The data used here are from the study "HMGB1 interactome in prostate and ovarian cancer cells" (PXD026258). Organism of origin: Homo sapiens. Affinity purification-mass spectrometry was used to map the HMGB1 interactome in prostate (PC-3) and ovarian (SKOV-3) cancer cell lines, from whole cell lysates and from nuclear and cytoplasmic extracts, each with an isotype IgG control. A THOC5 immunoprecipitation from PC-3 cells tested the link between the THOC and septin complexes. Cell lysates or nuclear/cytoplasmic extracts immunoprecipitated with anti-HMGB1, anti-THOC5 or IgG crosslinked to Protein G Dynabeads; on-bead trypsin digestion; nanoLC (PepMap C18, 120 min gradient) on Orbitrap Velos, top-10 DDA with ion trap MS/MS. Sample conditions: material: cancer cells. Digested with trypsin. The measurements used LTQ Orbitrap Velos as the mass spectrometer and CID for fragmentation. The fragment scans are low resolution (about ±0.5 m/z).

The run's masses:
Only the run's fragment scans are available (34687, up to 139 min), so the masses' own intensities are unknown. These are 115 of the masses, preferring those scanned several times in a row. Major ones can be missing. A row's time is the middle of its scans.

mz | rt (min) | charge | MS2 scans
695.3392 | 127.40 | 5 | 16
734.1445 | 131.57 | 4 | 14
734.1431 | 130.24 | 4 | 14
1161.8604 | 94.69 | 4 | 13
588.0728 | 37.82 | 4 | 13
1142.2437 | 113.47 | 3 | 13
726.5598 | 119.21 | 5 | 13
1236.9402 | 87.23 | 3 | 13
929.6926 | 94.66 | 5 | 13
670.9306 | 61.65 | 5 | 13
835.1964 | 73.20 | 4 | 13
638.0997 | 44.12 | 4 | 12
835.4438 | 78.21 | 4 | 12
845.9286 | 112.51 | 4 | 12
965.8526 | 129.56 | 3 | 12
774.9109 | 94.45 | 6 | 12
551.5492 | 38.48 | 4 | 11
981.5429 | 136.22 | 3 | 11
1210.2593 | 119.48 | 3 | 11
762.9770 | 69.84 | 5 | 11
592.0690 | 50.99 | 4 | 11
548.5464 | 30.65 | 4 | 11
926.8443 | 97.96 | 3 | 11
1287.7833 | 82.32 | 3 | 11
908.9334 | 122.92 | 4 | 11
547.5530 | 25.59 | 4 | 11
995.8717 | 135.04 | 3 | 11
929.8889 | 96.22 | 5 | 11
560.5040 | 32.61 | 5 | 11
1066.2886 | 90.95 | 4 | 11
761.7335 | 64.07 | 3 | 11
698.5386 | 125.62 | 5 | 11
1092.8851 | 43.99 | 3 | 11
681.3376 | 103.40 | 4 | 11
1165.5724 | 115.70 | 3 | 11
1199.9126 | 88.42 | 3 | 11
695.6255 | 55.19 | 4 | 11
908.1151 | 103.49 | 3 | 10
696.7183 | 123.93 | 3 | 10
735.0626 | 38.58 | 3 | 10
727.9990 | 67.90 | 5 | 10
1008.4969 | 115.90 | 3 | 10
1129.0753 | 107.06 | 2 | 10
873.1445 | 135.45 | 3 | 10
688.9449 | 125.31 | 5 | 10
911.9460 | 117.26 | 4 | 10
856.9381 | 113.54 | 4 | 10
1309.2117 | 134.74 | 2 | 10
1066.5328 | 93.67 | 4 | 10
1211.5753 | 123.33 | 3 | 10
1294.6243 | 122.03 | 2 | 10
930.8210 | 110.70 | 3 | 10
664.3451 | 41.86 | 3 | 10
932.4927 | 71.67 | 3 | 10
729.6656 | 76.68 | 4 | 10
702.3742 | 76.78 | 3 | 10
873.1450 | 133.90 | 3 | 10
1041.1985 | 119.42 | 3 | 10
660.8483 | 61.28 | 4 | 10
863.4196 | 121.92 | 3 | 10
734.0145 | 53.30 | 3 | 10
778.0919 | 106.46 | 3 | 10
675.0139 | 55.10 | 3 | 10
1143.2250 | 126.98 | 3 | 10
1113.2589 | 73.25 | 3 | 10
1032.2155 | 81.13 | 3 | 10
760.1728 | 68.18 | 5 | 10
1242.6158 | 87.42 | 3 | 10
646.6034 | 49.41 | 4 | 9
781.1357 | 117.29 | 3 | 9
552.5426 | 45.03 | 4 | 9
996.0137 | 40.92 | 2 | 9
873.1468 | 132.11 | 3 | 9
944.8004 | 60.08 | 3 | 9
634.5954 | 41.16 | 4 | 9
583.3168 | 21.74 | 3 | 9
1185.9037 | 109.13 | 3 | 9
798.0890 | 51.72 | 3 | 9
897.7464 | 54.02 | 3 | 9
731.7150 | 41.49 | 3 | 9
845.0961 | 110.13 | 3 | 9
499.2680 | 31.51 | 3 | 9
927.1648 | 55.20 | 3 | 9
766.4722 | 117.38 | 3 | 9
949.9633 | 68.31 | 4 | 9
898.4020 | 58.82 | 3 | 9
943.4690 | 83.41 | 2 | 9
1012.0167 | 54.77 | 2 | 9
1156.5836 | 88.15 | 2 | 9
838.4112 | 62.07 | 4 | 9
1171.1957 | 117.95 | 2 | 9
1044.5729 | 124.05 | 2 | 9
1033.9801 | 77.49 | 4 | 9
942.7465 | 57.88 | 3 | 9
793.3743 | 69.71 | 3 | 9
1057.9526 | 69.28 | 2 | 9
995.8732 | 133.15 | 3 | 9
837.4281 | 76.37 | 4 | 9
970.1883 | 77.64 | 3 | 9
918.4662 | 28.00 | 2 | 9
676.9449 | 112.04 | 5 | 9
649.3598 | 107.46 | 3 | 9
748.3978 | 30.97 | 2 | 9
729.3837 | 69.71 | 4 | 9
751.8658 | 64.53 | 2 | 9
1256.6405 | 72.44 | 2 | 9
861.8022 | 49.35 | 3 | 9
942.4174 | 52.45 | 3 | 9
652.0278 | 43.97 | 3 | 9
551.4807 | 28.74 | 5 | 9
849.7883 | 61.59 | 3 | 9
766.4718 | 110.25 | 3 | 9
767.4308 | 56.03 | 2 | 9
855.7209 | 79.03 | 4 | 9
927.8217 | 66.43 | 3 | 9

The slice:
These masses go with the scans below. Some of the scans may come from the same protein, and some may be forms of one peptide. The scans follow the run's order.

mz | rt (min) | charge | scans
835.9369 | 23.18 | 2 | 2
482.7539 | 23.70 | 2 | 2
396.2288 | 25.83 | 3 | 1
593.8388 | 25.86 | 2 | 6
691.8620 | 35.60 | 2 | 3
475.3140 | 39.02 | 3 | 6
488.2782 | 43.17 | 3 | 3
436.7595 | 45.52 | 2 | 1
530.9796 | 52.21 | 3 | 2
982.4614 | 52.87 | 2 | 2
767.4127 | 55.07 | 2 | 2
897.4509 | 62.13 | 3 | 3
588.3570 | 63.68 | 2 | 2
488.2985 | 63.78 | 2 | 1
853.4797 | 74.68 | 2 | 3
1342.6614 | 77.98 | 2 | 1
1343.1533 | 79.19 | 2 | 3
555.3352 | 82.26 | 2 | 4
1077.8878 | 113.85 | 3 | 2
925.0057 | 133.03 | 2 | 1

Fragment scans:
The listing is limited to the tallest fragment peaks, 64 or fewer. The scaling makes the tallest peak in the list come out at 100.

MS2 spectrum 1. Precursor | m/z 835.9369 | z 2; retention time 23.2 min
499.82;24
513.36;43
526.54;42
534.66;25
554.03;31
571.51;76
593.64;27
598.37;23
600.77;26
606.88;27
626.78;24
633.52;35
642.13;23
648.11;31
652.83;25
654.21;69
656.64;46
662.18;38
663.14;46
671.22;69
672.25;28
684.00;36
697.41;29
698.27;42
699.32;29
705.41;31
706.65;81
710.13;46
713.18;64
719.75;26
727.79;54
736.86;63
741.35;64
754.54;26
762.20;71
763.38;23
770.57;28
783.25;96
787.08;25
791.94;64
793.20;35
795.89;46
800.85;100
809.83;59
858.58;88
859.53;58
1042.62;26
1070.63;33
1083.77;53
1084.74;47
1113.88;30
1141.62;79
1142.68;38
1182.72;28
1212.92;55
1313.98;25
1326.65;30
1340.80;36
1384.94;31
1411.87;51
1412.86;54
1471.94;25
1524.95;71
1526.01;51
Top hit: AQQMENRPSVQAALK (0.99)
Source protein: Chromatin target of PRMT1 protein (CHTOP, Q9Y3Y2)
Assigned peaks: 606.88 -> y11²⁺ | 800.85 -> y14²⁺ | 858.58 -> b7 | 859.53 -> b7+i | 1042.62 -> b9 | 1083.77 -> y10 | 1141.62 -> b10 | 1142.68 -> b10+i | 1212.92 -> y11 | 1340.80 -> b12 | 1411.87 -> b13 | 1412.86 -> b13+i | 1471.94 -> y13 | 1524.95 -> b14 | 1526.01 -> b14+i

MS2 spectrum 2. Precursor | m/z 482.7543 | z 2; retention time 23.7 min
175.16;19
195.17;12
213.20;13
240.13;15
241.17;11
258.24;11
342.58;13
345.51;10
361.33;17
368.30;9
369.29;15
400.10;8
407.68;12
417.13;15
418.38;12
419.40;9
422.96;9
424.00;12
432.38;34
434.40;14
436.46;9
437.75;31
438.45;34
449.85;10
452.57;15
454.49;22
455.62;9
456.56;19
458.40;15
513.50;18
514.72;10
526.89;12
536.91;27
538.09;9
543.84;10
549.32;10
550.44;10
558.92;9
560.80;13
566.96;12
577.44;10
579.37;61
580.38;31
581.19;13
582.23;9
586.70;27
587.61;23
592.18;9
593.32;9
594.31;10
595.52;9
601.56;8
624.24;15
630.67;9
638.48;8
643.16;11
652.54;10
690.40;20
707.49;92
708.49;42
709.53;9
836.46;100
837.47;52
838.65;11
Top hit: KEQFAWR (0.99)
Source protein: Small ribosomal subunit protein eS10 (RPS10, P46783) (or a close relative)
Assigned peaks: 175.16 -> y1 | 240.13 -> b2-H2O | 258.24 -> b2 | 361.33 -> y2 | 368.30 -> b3-H2O | 369.29 -> b3-NH3 | 432.38 -> y3 | 579.37 -> y4 | 580.38 -> y4+i | 690.40 -> y5-NH3 | 707.49 -> y5 | 708.49 -> y5+i | 836.46 -> y6 | 837.47 -> y6+i

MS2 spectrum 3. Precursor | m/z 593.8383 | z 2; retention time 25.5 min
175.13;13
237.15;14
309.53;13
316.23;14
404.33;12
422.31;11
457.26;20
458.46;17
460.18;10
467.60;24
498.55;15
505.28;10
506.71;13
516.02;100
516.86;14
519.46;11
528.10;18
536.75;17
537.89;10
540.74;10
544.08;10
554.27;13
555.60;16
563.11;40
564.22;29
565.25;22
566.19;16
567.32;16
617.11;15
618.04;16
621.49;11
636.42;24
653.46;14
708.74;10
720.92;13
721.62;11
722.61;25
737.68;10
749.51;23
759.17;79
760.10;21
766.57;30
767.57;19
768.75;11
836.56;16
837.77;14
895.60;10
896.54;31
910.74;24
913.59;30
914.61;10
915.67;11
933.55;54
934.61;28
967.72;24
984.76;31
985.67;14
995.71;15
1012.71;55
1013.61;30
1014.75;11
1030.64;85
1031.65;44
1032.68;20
Top hit: RPPNTSLFVR (0.99)
Source protein: Serine/arginine-rich splicing factor 10 (SRSF10, O75494)
Assigned peaks: 175.13 -> y1 | 237.15 -> b2-NH3 | 404.33 -> y3-NH3 | 467.60 -> y8²⁺ | 516.02 -> y9²⁺ | 621.49 -> y5 | 636.42 -> b6-NH3 | 653.46 -> b6 | 722.61 -> y6 | 749.51 -> b7-NH3 | 766.57 -> b7 | 767.57 -> b7+i | 836.56 -> y7 | 895.60 -> b8-H2O | 896.54 -> b8-NH3 | 913.59 -> b8 | 914.61 -> b8+i | 933.55 -> y8 | 934.61 -> y8+i | 1012.71 -> b9 | 1030.64 -> y9 | 1031.65 -> y9+i

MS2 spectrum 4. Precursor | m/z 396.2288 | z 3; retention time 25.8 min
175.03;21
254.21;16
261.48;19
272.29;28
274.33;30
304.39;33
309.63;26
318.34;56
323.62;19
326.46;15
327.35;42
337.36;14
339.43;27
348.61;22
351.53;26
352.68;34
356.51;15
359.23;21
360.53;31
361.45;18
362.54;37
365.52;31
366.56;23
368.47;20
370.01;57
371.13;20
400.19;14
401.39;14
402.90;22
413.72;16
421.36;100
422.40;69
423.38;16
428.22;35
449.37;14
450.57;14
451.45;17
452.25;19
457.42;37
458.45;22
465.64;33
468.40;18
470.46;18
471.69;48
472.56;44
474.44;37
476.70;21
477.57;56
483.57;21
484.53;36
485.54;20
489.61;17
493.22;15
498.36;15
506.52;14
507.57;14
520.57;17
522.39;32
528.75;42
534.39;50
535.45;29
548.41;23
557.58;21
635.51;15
Top hit: RPPNTSLFVR (0.98)
Source protein: Serine/arginine-rich splicing factor 10 (SRSF10, O75494)
Assigned peaks: 175.03 -> y1 | 254.21 -> b2 | 274.33 -> y2 | 327.35 -> b6²⁺ | 421.36 -> y3 | 457.42 -> b8²⁺ | 534.39 -> y4

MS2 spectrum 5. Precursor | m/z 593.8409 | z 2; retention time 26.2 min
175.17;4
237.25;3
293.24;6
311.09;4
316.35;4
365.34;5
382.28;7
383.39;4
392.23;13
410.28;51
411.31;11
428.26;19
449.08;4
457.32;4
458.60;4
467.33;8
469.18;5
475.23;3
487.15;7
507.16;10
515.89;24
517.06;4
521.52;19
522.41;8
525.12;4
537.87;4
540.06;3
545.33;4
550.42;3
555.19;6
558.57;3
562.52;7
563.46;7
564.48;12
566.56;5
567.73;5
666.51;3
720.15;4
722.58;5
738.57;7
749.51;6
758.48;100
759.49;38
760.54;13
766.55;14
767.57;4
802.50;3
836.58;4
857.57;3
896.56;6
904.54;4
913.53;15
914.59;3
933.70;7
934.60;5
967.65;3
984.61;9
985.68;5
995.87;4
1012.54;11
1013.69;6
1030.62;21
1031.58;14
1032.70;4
Same precursor as scan 3. Recurring here: scan 3's b8, b9, y1, y6, y7, y8, y9 and y9²⁺.
Top hit: RPPNTSLFVR (0.99)
Source protein: Serine/arginine-rich splicing factor 10 (SRSF10, O75494)
Assigned peaks: 175.17 -> y1 | 237.25 -> b2-NH3 | 507.16 -> b9²⁺ or y9-H2O²⁺ | 515.89 -> y9²⁺ | 722.58 -> y6 | 749.51 -> b7-NH3 | 766.55 -> b7 | 767.57 -> b7+i | 836.58 -> y7 | 896.56 -> b8-NH3 | 913.53 -> b8 | 914.59 -> b8+i | 933.70 -> y8 | 934.60 -> y8+i | 984.61 -> a9 | 1012.54 -> b9 | 1030.62 -> y9 | 1031.58 -> y9+i

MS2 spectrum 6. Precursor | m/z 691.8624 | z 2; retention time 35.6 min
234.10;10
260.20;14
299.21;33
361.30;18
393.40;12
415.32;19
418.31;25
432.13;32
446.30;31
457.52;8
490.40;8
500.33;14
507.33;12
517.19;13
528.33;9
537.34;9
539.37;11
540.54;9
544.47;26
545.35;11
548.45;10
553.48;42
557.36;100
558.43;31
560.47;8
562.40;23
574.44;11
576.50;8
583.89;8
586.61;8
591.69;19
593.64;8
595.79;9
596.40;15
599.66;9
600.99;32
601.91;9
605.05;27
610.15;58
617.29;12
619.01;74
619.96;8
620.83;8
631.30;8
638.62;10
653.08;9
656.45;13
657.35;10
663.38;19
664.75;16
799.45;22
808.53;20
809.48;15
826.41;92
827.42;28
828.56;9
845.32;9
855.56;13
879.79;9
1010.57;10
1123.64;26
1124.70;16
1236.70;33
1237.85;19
Top hit: GAMMSIAFKEGLK (0.98)
Source protein: Replication factor C subunit 1 (RFC1, P35251)
Assigned peaks: 260.20 -> b3 or y2 | 299.21 -> y3-H2O | 361.30 -> y6²⁺ | 446.30 -> y4 | 553.48 -> y10-H2O²⁺ or b11-H2O²⁺ | 557.36 -> y5-NH3 | 558.43 -> y5-NH3+i | 562.40 -> y10²⁺ or b11²⁺ | 574.44 -> y5 | 619.01 -> b12²⁺ or y11-H2O²⁺ | 663.38 -> y12²⁺ | 1123.64 -> b11 or y10 | 1236.70 -> b12 | 1237.85 -> b12+i

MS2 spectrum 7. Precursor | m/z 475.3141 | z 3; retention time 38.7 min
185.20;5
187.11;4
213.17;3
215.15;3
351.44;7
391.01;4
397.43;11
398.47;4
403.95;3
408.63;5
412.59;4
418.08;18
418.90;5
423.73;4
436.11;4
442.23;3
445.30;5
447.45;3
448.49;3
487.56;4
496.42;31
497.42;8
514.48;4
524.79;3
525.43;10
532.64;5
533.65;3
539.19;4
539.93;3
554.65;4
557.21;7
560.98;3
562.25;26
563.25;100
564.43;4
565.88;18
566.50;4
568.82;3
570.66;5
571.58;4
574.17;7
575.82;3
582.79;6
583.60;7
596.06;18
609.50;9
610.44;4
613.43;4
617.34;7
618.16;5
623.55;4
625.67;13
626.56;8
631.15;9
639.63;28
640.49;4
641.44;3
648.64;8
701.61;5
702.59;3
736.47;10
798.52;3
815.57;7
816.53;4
Top hit: K[Acetyl]KVVILNVDLLK (0.25); alternatively [Acetyl]-KKVVILNVDLLK (0.15); alternatively other (0.60)
Same sequence; the site is what is uncertain.
Source protein: Protein RRP5 homolog (PDCD11, Q14690), if the peptide is right
Assigned peaks (top candidate): 563.25 -> y10²⁺ | 639.63 -> b11²⁺

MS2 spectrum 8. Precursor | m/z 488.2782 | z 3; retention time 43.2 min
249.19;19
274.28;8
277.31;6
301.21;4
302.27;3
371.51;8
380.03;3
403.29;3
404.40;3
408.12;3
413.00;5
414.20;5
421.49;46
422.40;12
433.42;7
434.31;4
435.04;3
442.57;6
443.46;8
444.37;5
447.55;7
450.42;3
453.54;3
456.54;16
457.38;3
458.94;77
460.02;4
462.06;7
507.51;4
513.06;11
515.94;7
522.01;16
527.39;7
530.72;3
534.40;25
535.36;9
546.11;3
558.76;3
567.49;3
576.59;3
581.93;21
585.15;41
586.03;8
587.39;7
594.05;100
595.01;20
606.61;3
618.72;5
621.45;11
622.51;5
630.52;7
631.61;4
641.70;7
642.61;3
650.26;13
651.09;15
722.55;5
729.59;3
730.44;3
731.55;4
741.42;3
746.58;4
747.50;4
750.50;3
Top hit: YLRPPNTSLFVR (0.99)
Source protein: Serine/arginine-rich splicing factor 10 (SRSF10, O75494)
Assigned peaks: 249.19 -> a2 | 274.28 -> y2 | 277.31 -> b2 | 421.49 -> y3 or b7²⁺ | 433.42 -> b3 | 456.54 -> b8-H2O²⁺ | 513.06 -> b9-H2O²⁺ | 522.01 -> b9²⁺ | 534.40 -> y4 | 535.36 -> y4+i | 585.15 -> y10-H2O²⁺ | 594.05 -> y10²⁺ | 621.45 -> y5 | 622.51 -> y5+i | 650.26 -> y11²⁺ | 722.55 -> y6 | 741.42 -> b6

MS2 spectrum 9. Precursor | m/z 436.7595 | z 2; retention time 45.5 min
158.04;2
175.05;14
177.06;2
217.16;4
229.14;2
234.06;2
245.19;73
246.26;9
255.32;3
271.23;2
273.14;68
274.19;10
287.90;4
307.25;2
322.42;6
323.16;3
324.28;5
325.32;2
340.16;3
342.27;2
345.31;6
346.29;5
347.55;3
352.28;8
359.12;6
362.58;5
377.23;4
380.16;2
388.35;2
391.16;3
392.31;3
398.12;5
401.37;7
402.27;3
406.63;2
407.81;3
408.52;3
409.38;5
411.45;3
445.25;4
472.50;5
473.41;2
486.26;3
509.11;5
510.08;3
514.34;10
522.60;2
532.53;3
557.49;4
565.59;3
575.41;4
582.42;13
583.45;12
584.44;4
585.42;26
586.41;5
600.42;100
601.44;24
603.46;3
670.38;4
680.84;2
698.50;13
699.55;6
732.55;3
Top hit: unknown

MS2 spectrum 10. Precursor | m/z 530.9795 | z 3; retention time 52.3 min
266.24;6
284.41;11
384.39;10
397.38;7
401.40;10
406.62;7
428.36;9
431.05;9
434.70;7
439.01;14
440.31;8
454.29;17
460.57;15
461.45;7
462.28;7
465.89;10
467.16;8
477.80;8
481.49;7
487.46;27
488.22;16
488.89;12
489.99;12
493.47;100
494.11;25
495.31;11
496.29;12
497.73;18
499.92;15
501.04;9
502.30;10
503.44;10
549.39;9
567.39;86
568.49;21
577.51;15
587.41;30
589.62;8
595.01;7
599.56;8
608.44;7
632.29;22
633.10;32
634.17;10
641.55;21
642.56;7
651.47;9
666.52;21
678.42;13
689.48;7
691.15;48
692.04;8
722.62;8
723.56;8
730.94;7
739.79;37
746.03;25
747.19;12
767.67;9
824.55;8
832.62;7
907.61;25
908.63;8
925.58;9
Top hit: LPVQGLSETVGILHK (0.99)
Source protein: GRAM domain-containing protein 2B (GRAMD2B, Q96HH9)
Assigned peaks: 266.24 -> y2-H2O | 284.41 -> y5²⁺ or y2 | 384.39 -> y7²⁺ | 397.38 -> y3 | 493.47 -> y14³⁺ | 567.39 -> y5 | 568.49 -> y5+i | 577.51 -> y11²⁺ | 608.44 -> b6 | 641.55 -> y12²⁺ | 666.52 -> y6 | 691.15 -> y13²⁺ | 739.79 -> y14²⁺ | 767.67 -> y7 | 824.55 -> b8 | 925.58 -> b9

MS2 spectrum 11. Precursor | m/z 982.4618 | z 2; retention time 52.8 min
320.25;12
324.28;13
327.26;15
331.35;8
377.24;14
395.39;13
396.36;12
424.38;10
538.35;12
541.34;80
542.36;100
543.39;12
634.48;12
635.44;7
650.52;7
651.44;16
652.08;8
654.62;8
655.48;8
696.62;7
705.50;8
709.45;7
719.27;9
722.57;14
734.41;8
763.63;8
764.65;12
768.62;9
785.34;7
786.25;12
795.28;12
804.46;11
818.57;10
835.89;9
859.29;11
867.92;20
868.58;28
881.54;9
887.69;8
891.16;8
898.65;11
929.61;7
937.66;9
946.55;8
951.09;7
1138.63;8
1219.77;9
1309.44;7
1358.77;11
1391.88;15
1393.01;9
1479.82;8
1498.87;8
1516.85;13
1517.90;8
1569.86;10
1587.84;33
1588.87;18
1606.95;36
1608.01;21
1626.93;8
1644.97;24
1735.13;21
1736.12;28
Top hit: ETGFHLTTTNQGASAAGPGF (0.85); alternatively other (0.15)
Source protein: Cyclin-dependent kinase 11A (CDK11A, Q9UQ88) (or a close relative)
Assigned peaks: 320.25 -> y3 | 377.24 -> y4 | 734.41 -> y9 | 891.16 -> b19-H2O²⁺ | 1358.77 -> b13 | 1516.85 -> b15 | 1517.90 -> b15+i | 1569.86 -> b16-H2O | 1587.84 -> b16 | 1588.87 -> b16+i | 1626.93 -> b17-H2O | 1644.97 -> b17

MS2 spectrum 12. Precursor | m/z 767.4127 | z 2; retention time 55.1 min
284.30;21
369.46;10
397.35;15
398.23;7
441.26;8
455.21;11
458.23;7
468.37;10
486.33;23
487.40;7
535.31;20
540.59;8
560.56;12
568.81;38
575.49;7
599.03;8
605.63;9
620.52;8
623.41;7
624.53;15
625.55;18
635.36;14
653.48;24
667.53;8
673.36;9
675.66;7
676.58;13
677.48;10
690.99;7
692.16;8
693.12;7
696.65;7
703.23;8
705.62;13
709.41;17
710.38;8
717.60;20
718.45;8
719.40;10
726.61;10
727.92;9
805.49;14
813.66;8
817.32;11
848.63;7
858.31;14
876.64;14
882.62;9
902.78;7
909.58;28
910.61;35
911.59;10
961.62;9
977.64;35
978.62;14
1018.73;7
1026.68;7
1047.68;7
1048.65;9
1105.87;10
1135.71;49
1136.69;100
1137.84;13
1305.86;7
Top hit: no peptide assigned

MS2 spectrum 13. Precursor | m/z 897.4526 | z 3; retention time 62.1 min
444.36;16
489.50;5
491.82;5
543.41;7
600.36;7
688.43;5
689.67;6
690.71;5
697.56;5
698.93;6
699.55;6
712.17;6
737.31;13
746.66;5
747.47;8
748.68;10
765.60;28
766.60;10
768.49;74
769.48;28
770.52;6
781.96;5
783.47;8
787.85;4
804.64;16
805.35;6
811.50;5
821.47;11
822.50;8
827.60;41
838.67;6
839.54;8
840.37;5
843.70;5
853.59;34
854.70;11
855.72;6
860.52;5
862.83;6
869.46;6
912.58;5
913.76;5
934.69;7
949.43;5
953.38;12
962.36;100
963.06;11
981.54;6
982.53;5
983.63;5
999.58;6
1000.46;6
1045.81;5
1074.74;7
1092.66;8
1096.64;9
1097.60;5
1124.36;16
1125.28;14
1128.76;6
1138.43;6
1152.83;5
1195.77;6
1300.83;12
Top hit: DRPQEADGIDSVIVVDNVPQVGPDR (0.99)
Source protein: Eukaryotic translation initiation factor 3 subunit B (EIF3B, P55884)
Assigned peaks: 444.36 -> y4 | 543.41 -> y5 | 697.56 -> b6 | 698.93 -> b13²⁺ | 748.68 -> b14²⁺ | 768.49 -> y7 | 769.48 -> y7+i | 869.46 -> b8 | 912.58 -> b17²⁺ | 962.36 -> b18²⁺ | 981.54 -> y9 | 1074.74 -> b20²⁺ | 1096.64 -> y10 | 1124.36 -> b21²⁺ | 1195.77 -> y11

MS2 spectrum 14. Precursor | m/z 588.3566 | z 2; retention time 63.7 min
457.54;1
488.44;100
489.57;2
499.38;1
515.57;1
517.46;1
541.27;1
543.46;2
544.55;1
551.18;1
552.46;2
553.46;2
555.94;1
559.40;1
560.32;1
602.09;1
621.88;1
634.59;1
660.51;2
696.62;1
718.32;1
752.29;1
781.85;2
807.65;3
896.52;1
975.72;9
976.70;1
Top hit: SIPAFSVTLIK (0.70); alternatively other (0.30)
Source protein: GRAM domain-containing protein 2B (GRAMD2B, Q96HH9), if the peptide is right
Assigned peaks: 488.44 -> y9²⁺ | 660.51 -> y6 | 807.65 -> y7 | 975.72 -> y9 | 976.70 -> y9+i

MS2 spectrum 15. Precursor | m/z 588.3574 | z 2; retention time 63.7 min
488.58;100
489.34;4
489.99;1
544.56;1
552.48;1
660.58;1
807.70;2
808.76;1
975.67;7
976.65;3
Top hit: SIPAFSVTLIK (0.85); alternatively other (0.15)
Source protein: GRAM domain-containing protein 2B (GRAMD2B, Q96HH9)
Assigned peaks: 488.58 -> y9²⁺ | 975.67 -> y9 | 976.65 -> y9+i

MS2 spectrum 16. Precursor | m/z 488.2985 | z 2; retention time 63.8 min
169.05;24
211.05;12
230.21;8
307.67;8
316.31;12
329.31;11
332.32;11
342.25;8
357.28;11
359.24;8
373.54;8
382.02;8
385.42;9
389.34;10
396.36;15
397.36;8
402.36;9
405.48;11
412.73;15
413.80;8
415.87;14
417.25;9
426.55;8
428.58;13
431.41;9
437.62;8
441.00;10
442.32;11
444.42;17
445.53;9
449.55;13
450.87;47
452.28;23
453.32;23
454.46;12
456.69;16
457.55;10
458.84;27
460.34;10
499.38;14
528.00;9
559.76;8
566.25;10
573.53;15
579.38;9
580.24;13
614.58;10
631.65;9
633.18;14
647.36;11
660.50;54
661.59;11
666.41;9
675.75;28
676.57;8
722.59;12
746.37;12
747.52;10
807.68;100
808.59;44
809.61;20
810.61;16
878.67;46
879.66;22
Top hit: PAFSVTLIK (0.98)
Source protein: GRAM domain-containing protein 2B (GRAMD2B, Q96HH9)
Assigned peaks: 316.31 -> b3 | 373.54 -> y3 | 573.53 -> y5 | 660.50 -> y6 | 661.59 -> y6+i | 807.68 -> y7 | 808.59 -> y7+i | 878.67 -> y8 | 879.66 -> y8+i

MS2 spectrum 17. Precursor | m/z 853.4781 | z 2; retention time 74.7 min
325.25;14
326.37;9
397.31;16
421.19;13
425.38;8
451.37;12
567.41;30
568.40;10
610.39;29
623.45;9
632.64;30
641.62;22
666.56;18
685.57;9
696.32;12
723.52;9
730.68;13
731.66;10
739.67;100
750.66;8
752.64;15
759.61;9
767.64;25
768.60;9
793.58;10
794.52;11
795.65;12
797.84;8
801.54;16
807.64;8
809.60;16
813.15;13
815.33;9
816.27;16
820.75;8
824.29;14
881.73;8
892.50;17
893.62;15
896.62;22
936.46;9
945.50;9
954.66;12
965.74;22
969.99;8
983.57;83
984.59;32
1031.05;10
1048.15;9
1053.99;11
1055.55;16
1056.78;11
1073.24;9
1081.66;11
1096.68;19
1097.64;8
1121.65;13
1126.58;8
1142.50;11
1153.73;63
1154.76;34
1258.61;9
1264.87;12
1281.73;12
Relative to scan 10, this peptide measures about 115.02 Da heavier. Shared peaks include scan 10's y3, y5, y6, y7, y12²⁺ and y14²⁺. Moved by the same mass: scan 10's b6 to 723.52 (b7 here).
Top hit: [Formyl]-SLPVQGLSETVGILHK (0.90)
Source protein: GRAM domain-containing protein 2B (GRAMD2B, Q96HH9)
Assigned peaks: 397.31 -> y3 | 425.38 -> b4 | 567.41 -> y5 | 568.40 -> y5+i | 610.39 -> b6 | 632.64 -> y12-H2O²⁺ | 641.62 -> y12²⁺ | 666.56 -> y6 | 723.52 -> b7 | 739.67 -> y14²⁺ | 767.64 -> y7 | 768.60 -> y7+i | 896.62 -> y8 | 983.57 -> y9 | 984.59 -> y9+i | 1096.68 -> y10 | 1097.64 -> y10+i | 1121.65 -> b11-H2O | 1153.73 -> y11 | 1154.76 -> y11+i | 1281.73 -> y12

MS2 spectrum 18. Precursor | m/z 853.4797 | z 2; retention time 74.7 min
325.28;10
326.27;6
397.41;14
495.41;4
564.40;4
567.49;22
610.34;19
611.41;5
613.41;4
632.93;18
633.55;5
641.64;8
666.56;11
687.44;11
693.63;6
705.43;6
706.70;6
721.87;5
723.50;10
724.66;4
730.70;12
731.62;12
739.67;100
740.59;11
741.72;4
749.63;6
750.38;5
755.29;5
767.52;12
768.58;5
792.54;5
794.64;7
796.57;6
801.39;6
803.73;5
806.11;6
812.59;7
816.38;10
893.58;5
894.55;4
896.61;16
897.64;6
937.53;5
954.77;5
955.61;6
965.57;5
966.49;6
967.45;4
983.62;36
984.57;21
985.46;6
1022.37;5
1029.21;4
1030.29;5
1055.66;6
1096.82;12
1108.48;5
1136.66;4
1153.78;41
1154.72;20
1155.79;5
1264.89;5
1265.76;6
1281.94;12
The same precursor as scan 17 and at about the same time. Recurring here: that scan's y7, y8, y9, y10, y11, y12, y12²⁺ and y14²⁺.
Top hit: [Formyl]-SLPVQGLSETVGILHK (0.80); alternatively other (0.20)
Source protein: GRAM domain-containing protein 2B (GRAMD2B, Q96HH9), if the peptide is right
Assigned peaks: 326.27 -> b3 | 397.41 -> y3 | 567.49 -> y5 | 610.34 -> b6 | 611.41 -> b6+i | 641.64 -> y12²⁺ | 666.56 -> y6 | 705.43 -> b7-H2O | 723.50 -> b7 | 724.66 -> b7+i | 730.70 -> y14-H2O²⁺ | 739.67 -> y14²⁺ | 749.63 -> y7-H2O | 767.52 -> y7 | 768.58 -> y7+i | 792.54 -> b8-H2O | 896.61 -> y8 | 897.64 -> y8+i | 965.57 -> y9-H2O | 983.62 -> y9 | 984.57 -> y9+i | 1096.82 -> y10 | 1136.66 -> y11-NH3 | 1153.78 -> y11 | 1154.72 -> y11+i | 1264.89 -> y12-NH3 | 1281.94 -> y12

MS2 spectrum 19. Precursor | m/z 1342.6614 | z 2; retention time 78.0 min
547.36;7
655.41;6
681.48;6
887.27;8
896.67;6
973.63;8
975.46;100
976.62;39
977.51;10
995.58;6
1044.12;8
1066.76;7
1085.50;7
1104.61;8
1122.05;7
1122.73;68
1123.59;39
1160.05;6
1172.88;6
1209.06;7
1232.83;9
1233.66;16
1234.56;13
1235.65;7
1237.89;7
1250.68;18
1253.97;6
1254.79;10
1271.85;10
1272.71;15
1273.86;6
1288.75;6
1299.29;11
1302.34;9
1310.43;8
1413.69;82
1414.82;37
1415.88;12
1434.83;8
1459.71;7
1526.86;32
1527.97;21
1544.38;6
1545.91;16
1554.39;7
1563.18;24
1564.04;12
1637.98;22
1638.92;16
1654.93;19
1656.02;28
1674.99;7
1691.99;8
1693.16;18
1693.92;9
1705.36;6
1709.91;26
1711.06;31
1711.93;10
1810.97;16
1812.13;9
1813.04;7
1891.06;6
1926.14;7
Top hit: LMSELVSNGVQIYQFPTDDDTIAK (0.90)
Source protein: Septin-10 (SEPTIN10, Q9P0V9)
Assigned peaks: 547.36 -> y5 | 655.41 -> b6-H2O | 975.46 -> y9 | 976.62 -> y9+i | 1104.61 -> y10-H2O | 1122.73 -> y10 | 1123.59 -> y10+i | 1233.66 -> y11-NH3 | 1234.56 -> y11-NH3+i | 1250.68 -> y11 | 1254.79 -> b12-NH3 | 1271.85 -> b12 | 1413.69 -> y12 | 1414.82 -> y12+i | 1434.83 -> b13 | 1526.86 -> y13 | 1527.97 -> y13+i | 1545.91 -> b14-NH3 | 1654.93 -> y14 | 1691.99 -> b15-H2O | 1709.91 -> b15 | 1711.06 -> b15+i | 1810.97 -> y16 | 1812.13 -> y16+i | 1891.06 -> b17-NH3

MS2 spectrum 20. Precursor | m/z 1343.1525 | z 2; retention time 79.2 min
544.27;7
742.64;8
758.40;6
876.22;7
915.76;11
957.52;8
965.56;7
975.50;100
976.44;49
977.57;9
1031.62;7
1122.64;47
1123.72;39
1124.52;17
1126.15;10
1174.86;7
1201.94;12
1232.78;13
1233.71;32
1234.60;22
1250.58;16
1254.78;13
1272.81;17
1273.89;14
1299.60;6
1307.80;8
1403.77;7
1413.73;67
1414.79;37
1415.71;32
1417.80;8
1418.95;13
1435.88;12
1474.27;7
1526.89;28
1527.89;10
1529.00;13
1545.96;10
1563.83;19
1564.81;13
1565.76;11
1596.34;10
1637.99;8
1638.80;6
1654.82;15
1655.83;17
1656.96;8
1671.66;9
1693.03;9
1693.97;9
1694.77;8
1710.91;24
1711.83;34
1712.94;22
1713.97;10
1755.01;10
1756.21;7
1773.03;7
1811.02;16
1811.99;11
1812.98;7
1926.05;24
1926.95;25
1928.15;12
Against scan 19, this peptide measures about 0.98 Da heavier. The peaks in common include scan 19's y9, y10, y11, y12, y13, y14 and y16.
Top hit: LMSELVSN[Deamidated]GVQIYQFPTDDDTIAK (0.85); alternatively LMSELVSNGVQ[Deamidated]IYQFPTDDDTIAK (0.05)
Same sequence; the site is what is uncertain.
Source protein: Septin-10 (SEPTIN10, Q9P0V9)
Assigned peaks (top candidate): 742.64 -> b7-H2O | 957.52 -> y9-H2O | 975.50 -> y9 | 976.44 -> y9+i | 1031.62 -> b10 | 1122.64 -> y10 | 1123.72 -> y10+i | 1232.78 -> y11-H2O | 1233.71 -> y11-NH3 | 1234.60 -> y11-NH3+i | 1250.58 -> y11 | 1254.78 -> b12-H2O | 1272.81 -> b12 | 1273.89 -> b12+i | 1413.73 -> y12 | 1414.79 -> y12+i | 1417.80 -> b13-H2O | 1435.88 -> b13 | 1526.89 -> y13 | 1527.89 -> y13+i | 1545.96 -> b14-H2O | 1563.83 -> b14 | 1564.81 -> b14+i | 1637.99 -> y14-NH3 | 1638.80 -> y14-NH3+i | 1654.82 -> y14 | 1655.83 -> y14+i | 1693.03 -> b15-H2O | 1710.91 -> b15 | 1811.02 -> y16 | 1811.99 -> y16+i | 1926.05 -> y17 | 1926.95 -> y17+i

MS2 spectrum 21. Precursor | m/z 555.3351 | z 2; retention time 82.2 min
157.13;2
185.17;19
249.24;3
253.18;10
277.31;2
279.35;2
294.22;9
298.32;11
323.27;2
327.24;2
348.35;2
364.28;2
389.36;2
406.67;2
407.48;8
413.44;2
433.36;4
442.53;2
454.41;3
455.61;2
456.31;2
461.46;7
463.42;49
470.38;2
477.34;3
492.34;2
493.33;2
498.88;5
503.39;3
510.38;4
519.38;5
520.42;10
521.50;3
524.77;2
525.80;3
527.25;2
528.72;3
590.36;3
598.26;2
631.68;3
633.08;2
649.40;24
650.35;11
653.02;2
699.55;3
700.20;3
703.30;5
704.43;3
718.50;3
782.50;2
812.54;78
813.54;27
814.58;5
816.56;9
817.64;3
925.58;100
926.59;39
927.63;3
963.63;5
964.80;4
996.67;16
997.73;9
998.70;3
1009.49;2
Top hit: IAIYELLFK (0.99)
Source protein: Small ribosomal subunit protein eS10 (RPS10, P46783)
Assigned peaks: 157.13 -> a2 | 185.17 -> b2 | 277.31 -> y2-NH3 | 294.22 -> y2 | 298.32 -> b3 | 389.36 -> y3-H2O | 407.48 -> y3 | 433.36 -> a4 | 461.46 -> b4 | 463.42 -> y7²⁺ | 498.88 -> y8²⁺ | 503.39 -> y4-NH3 | 520.42 -> y4 | 521.50 -> y4+i | 590.36 -> b5 | 649.40 -> y5 | 650.35 -> y5+i | 812.54 -> y6 | 813.54 -> y6+i | 816.56 -> b7 | 817.64 -> b7+i | 925.58 -> y7 | 926.59 -> y7+i | 963.63 -> b8 | 996.67 -> y8 | 997.73 -> y8+i

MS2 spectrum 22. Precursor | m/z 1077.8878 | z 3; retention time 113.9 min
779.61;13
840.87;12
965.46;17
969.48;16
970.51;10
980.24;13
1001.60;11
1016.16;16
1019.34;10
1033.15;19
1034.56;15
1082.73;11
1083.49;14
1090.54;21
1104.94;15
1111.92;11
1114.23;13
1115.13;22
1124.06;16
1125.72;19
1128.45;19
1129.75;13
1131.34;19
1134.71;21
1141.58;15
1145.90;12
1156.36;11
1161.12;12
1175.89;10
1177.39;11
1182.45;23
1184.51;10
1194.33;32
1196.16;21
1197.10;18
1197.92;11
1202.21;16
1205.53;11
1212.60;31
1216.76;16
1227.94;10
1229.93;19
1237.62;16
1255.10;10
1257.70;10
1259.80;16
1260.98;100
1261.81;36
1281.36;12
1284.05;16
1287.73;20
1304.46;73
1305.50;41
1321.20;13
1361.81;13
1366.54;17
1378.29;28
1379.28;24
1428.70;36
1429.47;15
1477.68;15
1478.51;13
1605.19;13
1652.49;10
Top hit: YLVTFSPLMDTQ[Deamidated]DDPQAIIIWDILTGHK (0.50); alternatively YLVTFSPLMDTQDDPQ[Deamidated]AIIIWDILTGHK (0.30); alternatively other (0.20)
Same sequence; the site is what is uncertain.
Source protein: Eukaryotic translation initiation factor 3 subunit B (EIF3B, P55884), if the peptide is right
Assigned peaks (top candidate): 969.48 -> y8 | 970.51 -> y8+i | 1033.15 -> y18²⁺ | 1034.56 -> b9-H2O | 1082.73 -> y9 | 1090.54 -> y19²⁺ | 1156.36 -> y20²⁺ | 1212.60 -> y21²⁺ | 1260.98 -> y22²⁺ | 1304.46 -> y23²⁺ | 1361.81 -> y12-H2O | 1378.29 -> y24²⁺ | 1428.70 -> y25²⁺

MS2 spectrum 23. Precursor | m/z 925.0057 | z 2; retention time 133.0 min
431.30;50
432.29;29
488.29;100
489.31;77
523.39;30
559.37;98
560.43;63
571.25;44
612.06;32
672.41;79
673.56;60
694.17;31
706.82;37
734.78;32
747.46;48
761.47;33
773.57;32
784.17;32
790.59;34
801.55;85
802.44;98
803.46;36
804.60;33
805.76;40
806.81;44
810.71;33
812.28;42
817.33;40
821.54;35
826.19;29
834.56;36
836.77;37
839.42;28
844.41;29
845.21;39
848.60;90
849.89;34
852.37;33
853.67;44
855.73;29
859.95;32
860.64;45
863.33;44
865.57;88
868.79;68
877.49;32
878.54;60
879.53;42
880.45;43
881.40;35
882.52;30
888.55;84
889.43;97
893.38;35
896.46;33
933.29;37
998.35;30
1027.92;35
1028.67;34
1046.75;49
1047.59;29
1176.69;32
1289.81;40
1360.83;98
Top hit: none found

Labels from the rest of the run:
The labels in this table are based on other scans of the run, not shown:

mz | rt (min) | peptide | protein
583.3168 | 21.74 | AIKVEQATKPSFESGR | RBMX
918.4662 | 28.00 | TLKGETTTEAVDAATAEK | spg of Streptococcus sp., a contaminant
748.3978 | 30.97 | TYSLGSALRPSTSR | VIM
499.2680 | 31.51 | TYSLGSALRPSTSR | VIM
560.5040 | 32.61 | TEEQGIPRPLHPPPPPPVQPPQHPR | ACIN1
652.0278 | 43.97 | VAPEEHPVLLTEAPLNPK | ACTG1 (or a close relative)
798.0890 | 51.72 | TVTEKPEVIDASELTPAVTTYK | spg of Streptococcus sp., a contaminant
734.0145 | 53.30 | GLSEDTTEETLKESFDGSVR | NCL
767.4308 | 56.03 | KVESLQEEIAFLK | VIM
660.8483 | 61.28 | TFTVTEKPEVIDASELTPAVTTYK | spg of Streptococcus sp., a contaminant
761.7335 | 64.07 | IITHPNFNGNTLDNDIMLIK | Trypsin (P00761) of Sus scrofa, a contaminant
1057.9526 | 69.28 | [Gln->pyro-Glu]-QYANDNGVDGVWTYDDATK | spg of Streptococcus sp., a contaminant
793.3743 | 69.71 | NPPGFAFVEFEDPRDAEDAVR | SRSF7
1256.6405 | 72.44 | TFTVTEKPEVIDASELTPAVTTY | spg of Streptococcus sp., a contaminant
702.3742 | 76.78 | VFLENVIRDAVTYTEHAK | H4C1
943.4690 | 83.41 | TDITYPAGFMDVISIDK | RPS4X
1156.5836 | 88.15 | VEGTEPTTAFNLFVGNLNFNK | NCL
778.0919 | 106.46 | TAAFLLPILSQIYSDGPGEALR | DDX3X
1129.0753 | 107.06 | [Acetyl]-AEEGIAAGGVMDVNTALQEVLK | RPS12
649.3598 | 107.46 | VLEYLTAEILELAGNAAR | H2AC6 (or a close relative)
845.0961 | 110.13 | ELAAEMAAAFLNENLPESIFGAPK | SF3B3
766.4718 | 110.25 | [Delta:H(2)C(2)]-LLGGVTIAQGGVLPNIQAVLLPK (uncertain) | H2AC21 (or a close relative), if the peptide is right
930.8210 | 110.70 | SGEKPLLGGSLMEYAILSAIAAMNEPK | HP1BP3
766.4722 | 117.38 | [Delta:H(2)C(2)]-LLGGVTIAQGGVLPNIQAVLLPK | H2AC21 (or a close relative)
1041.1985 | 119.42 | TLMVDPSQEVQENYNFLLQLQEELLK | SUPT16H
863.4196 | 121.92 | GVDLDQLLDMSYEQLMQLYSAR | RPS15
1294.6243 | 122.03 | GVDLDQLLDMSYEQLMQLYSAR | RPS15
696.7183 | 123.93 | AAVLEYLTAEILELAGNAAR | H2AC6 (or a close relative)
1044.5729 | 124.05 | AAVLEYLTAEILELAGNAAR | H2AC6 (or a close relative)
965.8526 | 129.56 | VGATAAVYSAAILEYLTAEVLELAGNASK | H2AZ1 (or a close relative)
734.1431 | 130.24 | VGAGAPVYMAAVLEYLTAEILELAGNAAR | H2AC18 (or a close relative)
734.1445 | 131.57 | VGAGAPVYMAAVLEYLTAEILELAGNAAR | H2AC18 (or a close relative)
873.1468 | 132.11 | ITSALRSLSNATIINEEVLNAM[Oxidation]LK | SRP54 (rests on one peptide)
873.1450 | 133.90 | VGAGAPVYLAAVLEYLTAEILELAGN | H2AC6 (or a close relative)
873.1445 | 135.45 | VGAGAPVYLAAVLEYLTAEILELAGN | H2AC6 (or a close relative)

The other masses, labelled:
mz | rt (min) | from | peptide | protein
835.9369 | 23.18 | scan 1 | AQQMENRPSVQAALK | CHTOP
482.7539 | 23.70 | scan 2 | KEQFAWR | RPS10 (or a close relative)
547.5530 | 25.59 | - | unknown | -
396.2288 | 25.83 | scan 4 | RPPNTSLFVR | SRSF10
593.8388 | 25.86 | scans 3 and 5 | RPPNTSLFVR | SRSF10
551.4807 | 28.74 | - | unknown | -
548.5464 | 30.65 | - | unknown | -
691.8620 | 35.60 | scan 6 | GAMMSIAFKEGLK | RFC1
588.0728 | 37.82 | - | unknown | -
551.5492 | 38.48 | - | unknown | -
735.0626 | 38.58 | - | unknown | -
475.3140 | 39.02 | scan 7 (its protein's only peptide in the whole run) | K[Acetyl]KVVILNVDLLK (only a guess) | PDCD11, if the peptide is right (rests on one peptide)
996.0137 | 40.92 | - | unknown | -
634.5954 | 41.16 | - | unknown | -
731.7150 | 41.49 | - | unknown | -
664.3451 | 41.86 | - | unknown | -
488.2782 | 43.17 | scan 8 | YLRPPNTSLFVR | SRSF10
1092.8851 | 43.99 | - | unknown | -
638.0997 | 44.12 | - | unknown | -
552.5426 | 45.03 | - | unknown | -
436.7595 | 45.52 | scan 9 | unknown | -
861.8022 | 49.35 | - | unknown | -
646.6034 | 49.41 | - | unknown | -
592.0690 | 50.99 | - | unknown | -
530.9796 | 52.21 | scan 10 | LPVQGLSETVGILHK | GRAMD2B
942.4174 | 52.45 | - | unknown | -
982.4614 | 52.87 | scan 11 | ETGFHLTTTNQGASAAGPGF | CDK11A (or a close relative)
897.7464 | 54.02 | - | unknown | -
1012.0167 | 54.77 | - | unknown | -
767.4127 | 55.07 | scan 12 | unknown | -
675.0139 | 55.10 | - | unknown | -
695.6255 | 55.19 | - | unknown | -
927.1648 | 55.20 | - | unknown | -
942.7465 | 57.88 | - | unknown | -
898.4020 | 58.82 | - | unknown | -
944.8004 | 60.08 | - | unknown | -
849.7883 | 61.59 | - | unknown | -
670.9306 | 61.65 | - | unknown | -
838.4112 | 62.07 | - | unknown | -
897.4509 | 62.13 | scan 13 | DRPQEADGIDSVIVVDNVPQVGPDR | EIF3B
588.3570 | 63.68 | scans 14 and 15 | SIPAFSVTLIK | GRAMD2B
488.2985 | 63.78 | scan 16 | PAFSVTLIK | GRAMD2B
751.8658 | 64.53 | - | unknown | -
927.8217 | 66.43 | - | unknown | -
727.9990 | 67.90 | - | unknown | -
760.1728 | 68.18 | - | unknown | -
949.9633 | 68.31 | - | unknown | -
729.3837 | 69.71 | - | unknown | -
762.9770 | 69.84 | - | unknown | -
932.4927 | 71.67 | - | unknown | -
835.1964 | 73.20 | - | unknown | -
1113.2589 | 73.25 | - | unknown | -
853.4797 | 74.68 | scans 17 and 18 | [Formyl]-SLPVQGLSETVGILHK | GRAMD2B
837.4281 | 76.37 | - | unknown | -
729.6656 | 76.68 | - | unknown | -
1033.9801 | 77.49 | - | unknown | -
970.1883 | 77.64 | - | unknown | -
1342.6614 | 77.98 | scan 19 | LMSELVSNGVQIYQFPTDDDTIAK | SEPTIN10
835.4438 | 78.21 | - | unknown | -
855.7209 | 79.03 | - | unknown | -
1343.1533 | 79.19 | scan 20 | LMSELVSN[Deamidated]GVQIYQFPTDDDTIAK (site uncertain) | SEPTIN10
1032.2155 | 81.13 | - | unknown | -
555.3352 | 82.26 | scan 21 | IAIYELLFK | RPS10
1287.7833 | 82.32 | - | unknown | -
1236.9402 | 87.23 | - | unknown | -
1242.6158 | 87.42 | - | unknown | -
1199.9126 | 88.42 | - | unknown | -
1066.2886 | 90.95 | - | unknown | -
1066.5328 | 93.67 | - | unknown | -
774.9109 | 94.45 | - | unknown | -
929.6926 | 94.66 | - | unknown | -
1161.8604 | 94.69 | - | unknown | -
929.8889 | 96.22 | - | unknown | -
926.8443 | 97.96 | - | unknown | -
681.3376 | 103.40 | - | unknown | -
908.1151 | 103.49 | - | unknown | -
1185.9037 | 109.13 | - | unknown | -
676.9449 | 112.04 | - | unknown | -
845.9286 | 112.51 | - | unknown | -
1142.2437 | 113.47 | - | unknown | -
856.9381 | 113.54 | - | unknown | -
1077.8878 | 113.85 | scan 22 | YLVTFSPLMDTQ[Deamidated]DDPQAIIIWDILTGHK (only a guess) | EIF3B, if the peptide is right
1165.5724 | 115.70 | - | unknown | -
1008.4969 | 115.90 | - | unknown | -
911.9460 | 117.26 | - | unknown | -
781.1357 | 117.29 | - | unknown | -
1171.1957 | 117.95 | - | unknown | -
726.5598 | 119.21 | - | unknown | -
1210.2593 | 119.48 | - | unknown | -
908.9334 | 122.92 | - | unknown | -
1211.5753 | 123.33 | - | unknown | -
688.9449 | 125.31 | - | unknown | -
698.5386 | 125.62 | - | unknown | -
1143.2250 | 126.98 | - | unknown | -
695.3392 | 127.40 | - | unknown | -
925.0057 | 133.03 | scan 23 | unknown | -
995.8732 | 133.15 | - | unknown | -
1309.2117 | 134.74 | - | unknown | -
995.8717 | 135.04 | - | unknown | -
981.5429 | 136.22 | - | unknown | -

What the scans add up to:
- Scans 2 and 21: 2 peptides of Small ribosomal subunit protein eS10 (RPS10, P46783). These scans cover residues 9-17 and 59-65 of its 165 residues. 1 of the peptides could also come from a close relative.
- Scans 3, 4, 5 and 8: 2 peptides of Serine/arginine-rich splicing factor 10 (SRSF10, O75494). These scans cover residues 4-15 of its 262 residues.
- Scans 10, 15, 16 and 17: 4 peptides of GRAM domain-containing protein 2B (GRAMD2B, Q96HH9). These scans cover residues 164-174 and 319-334 of its 432 residues. Scans 14 and 18 may belong here too.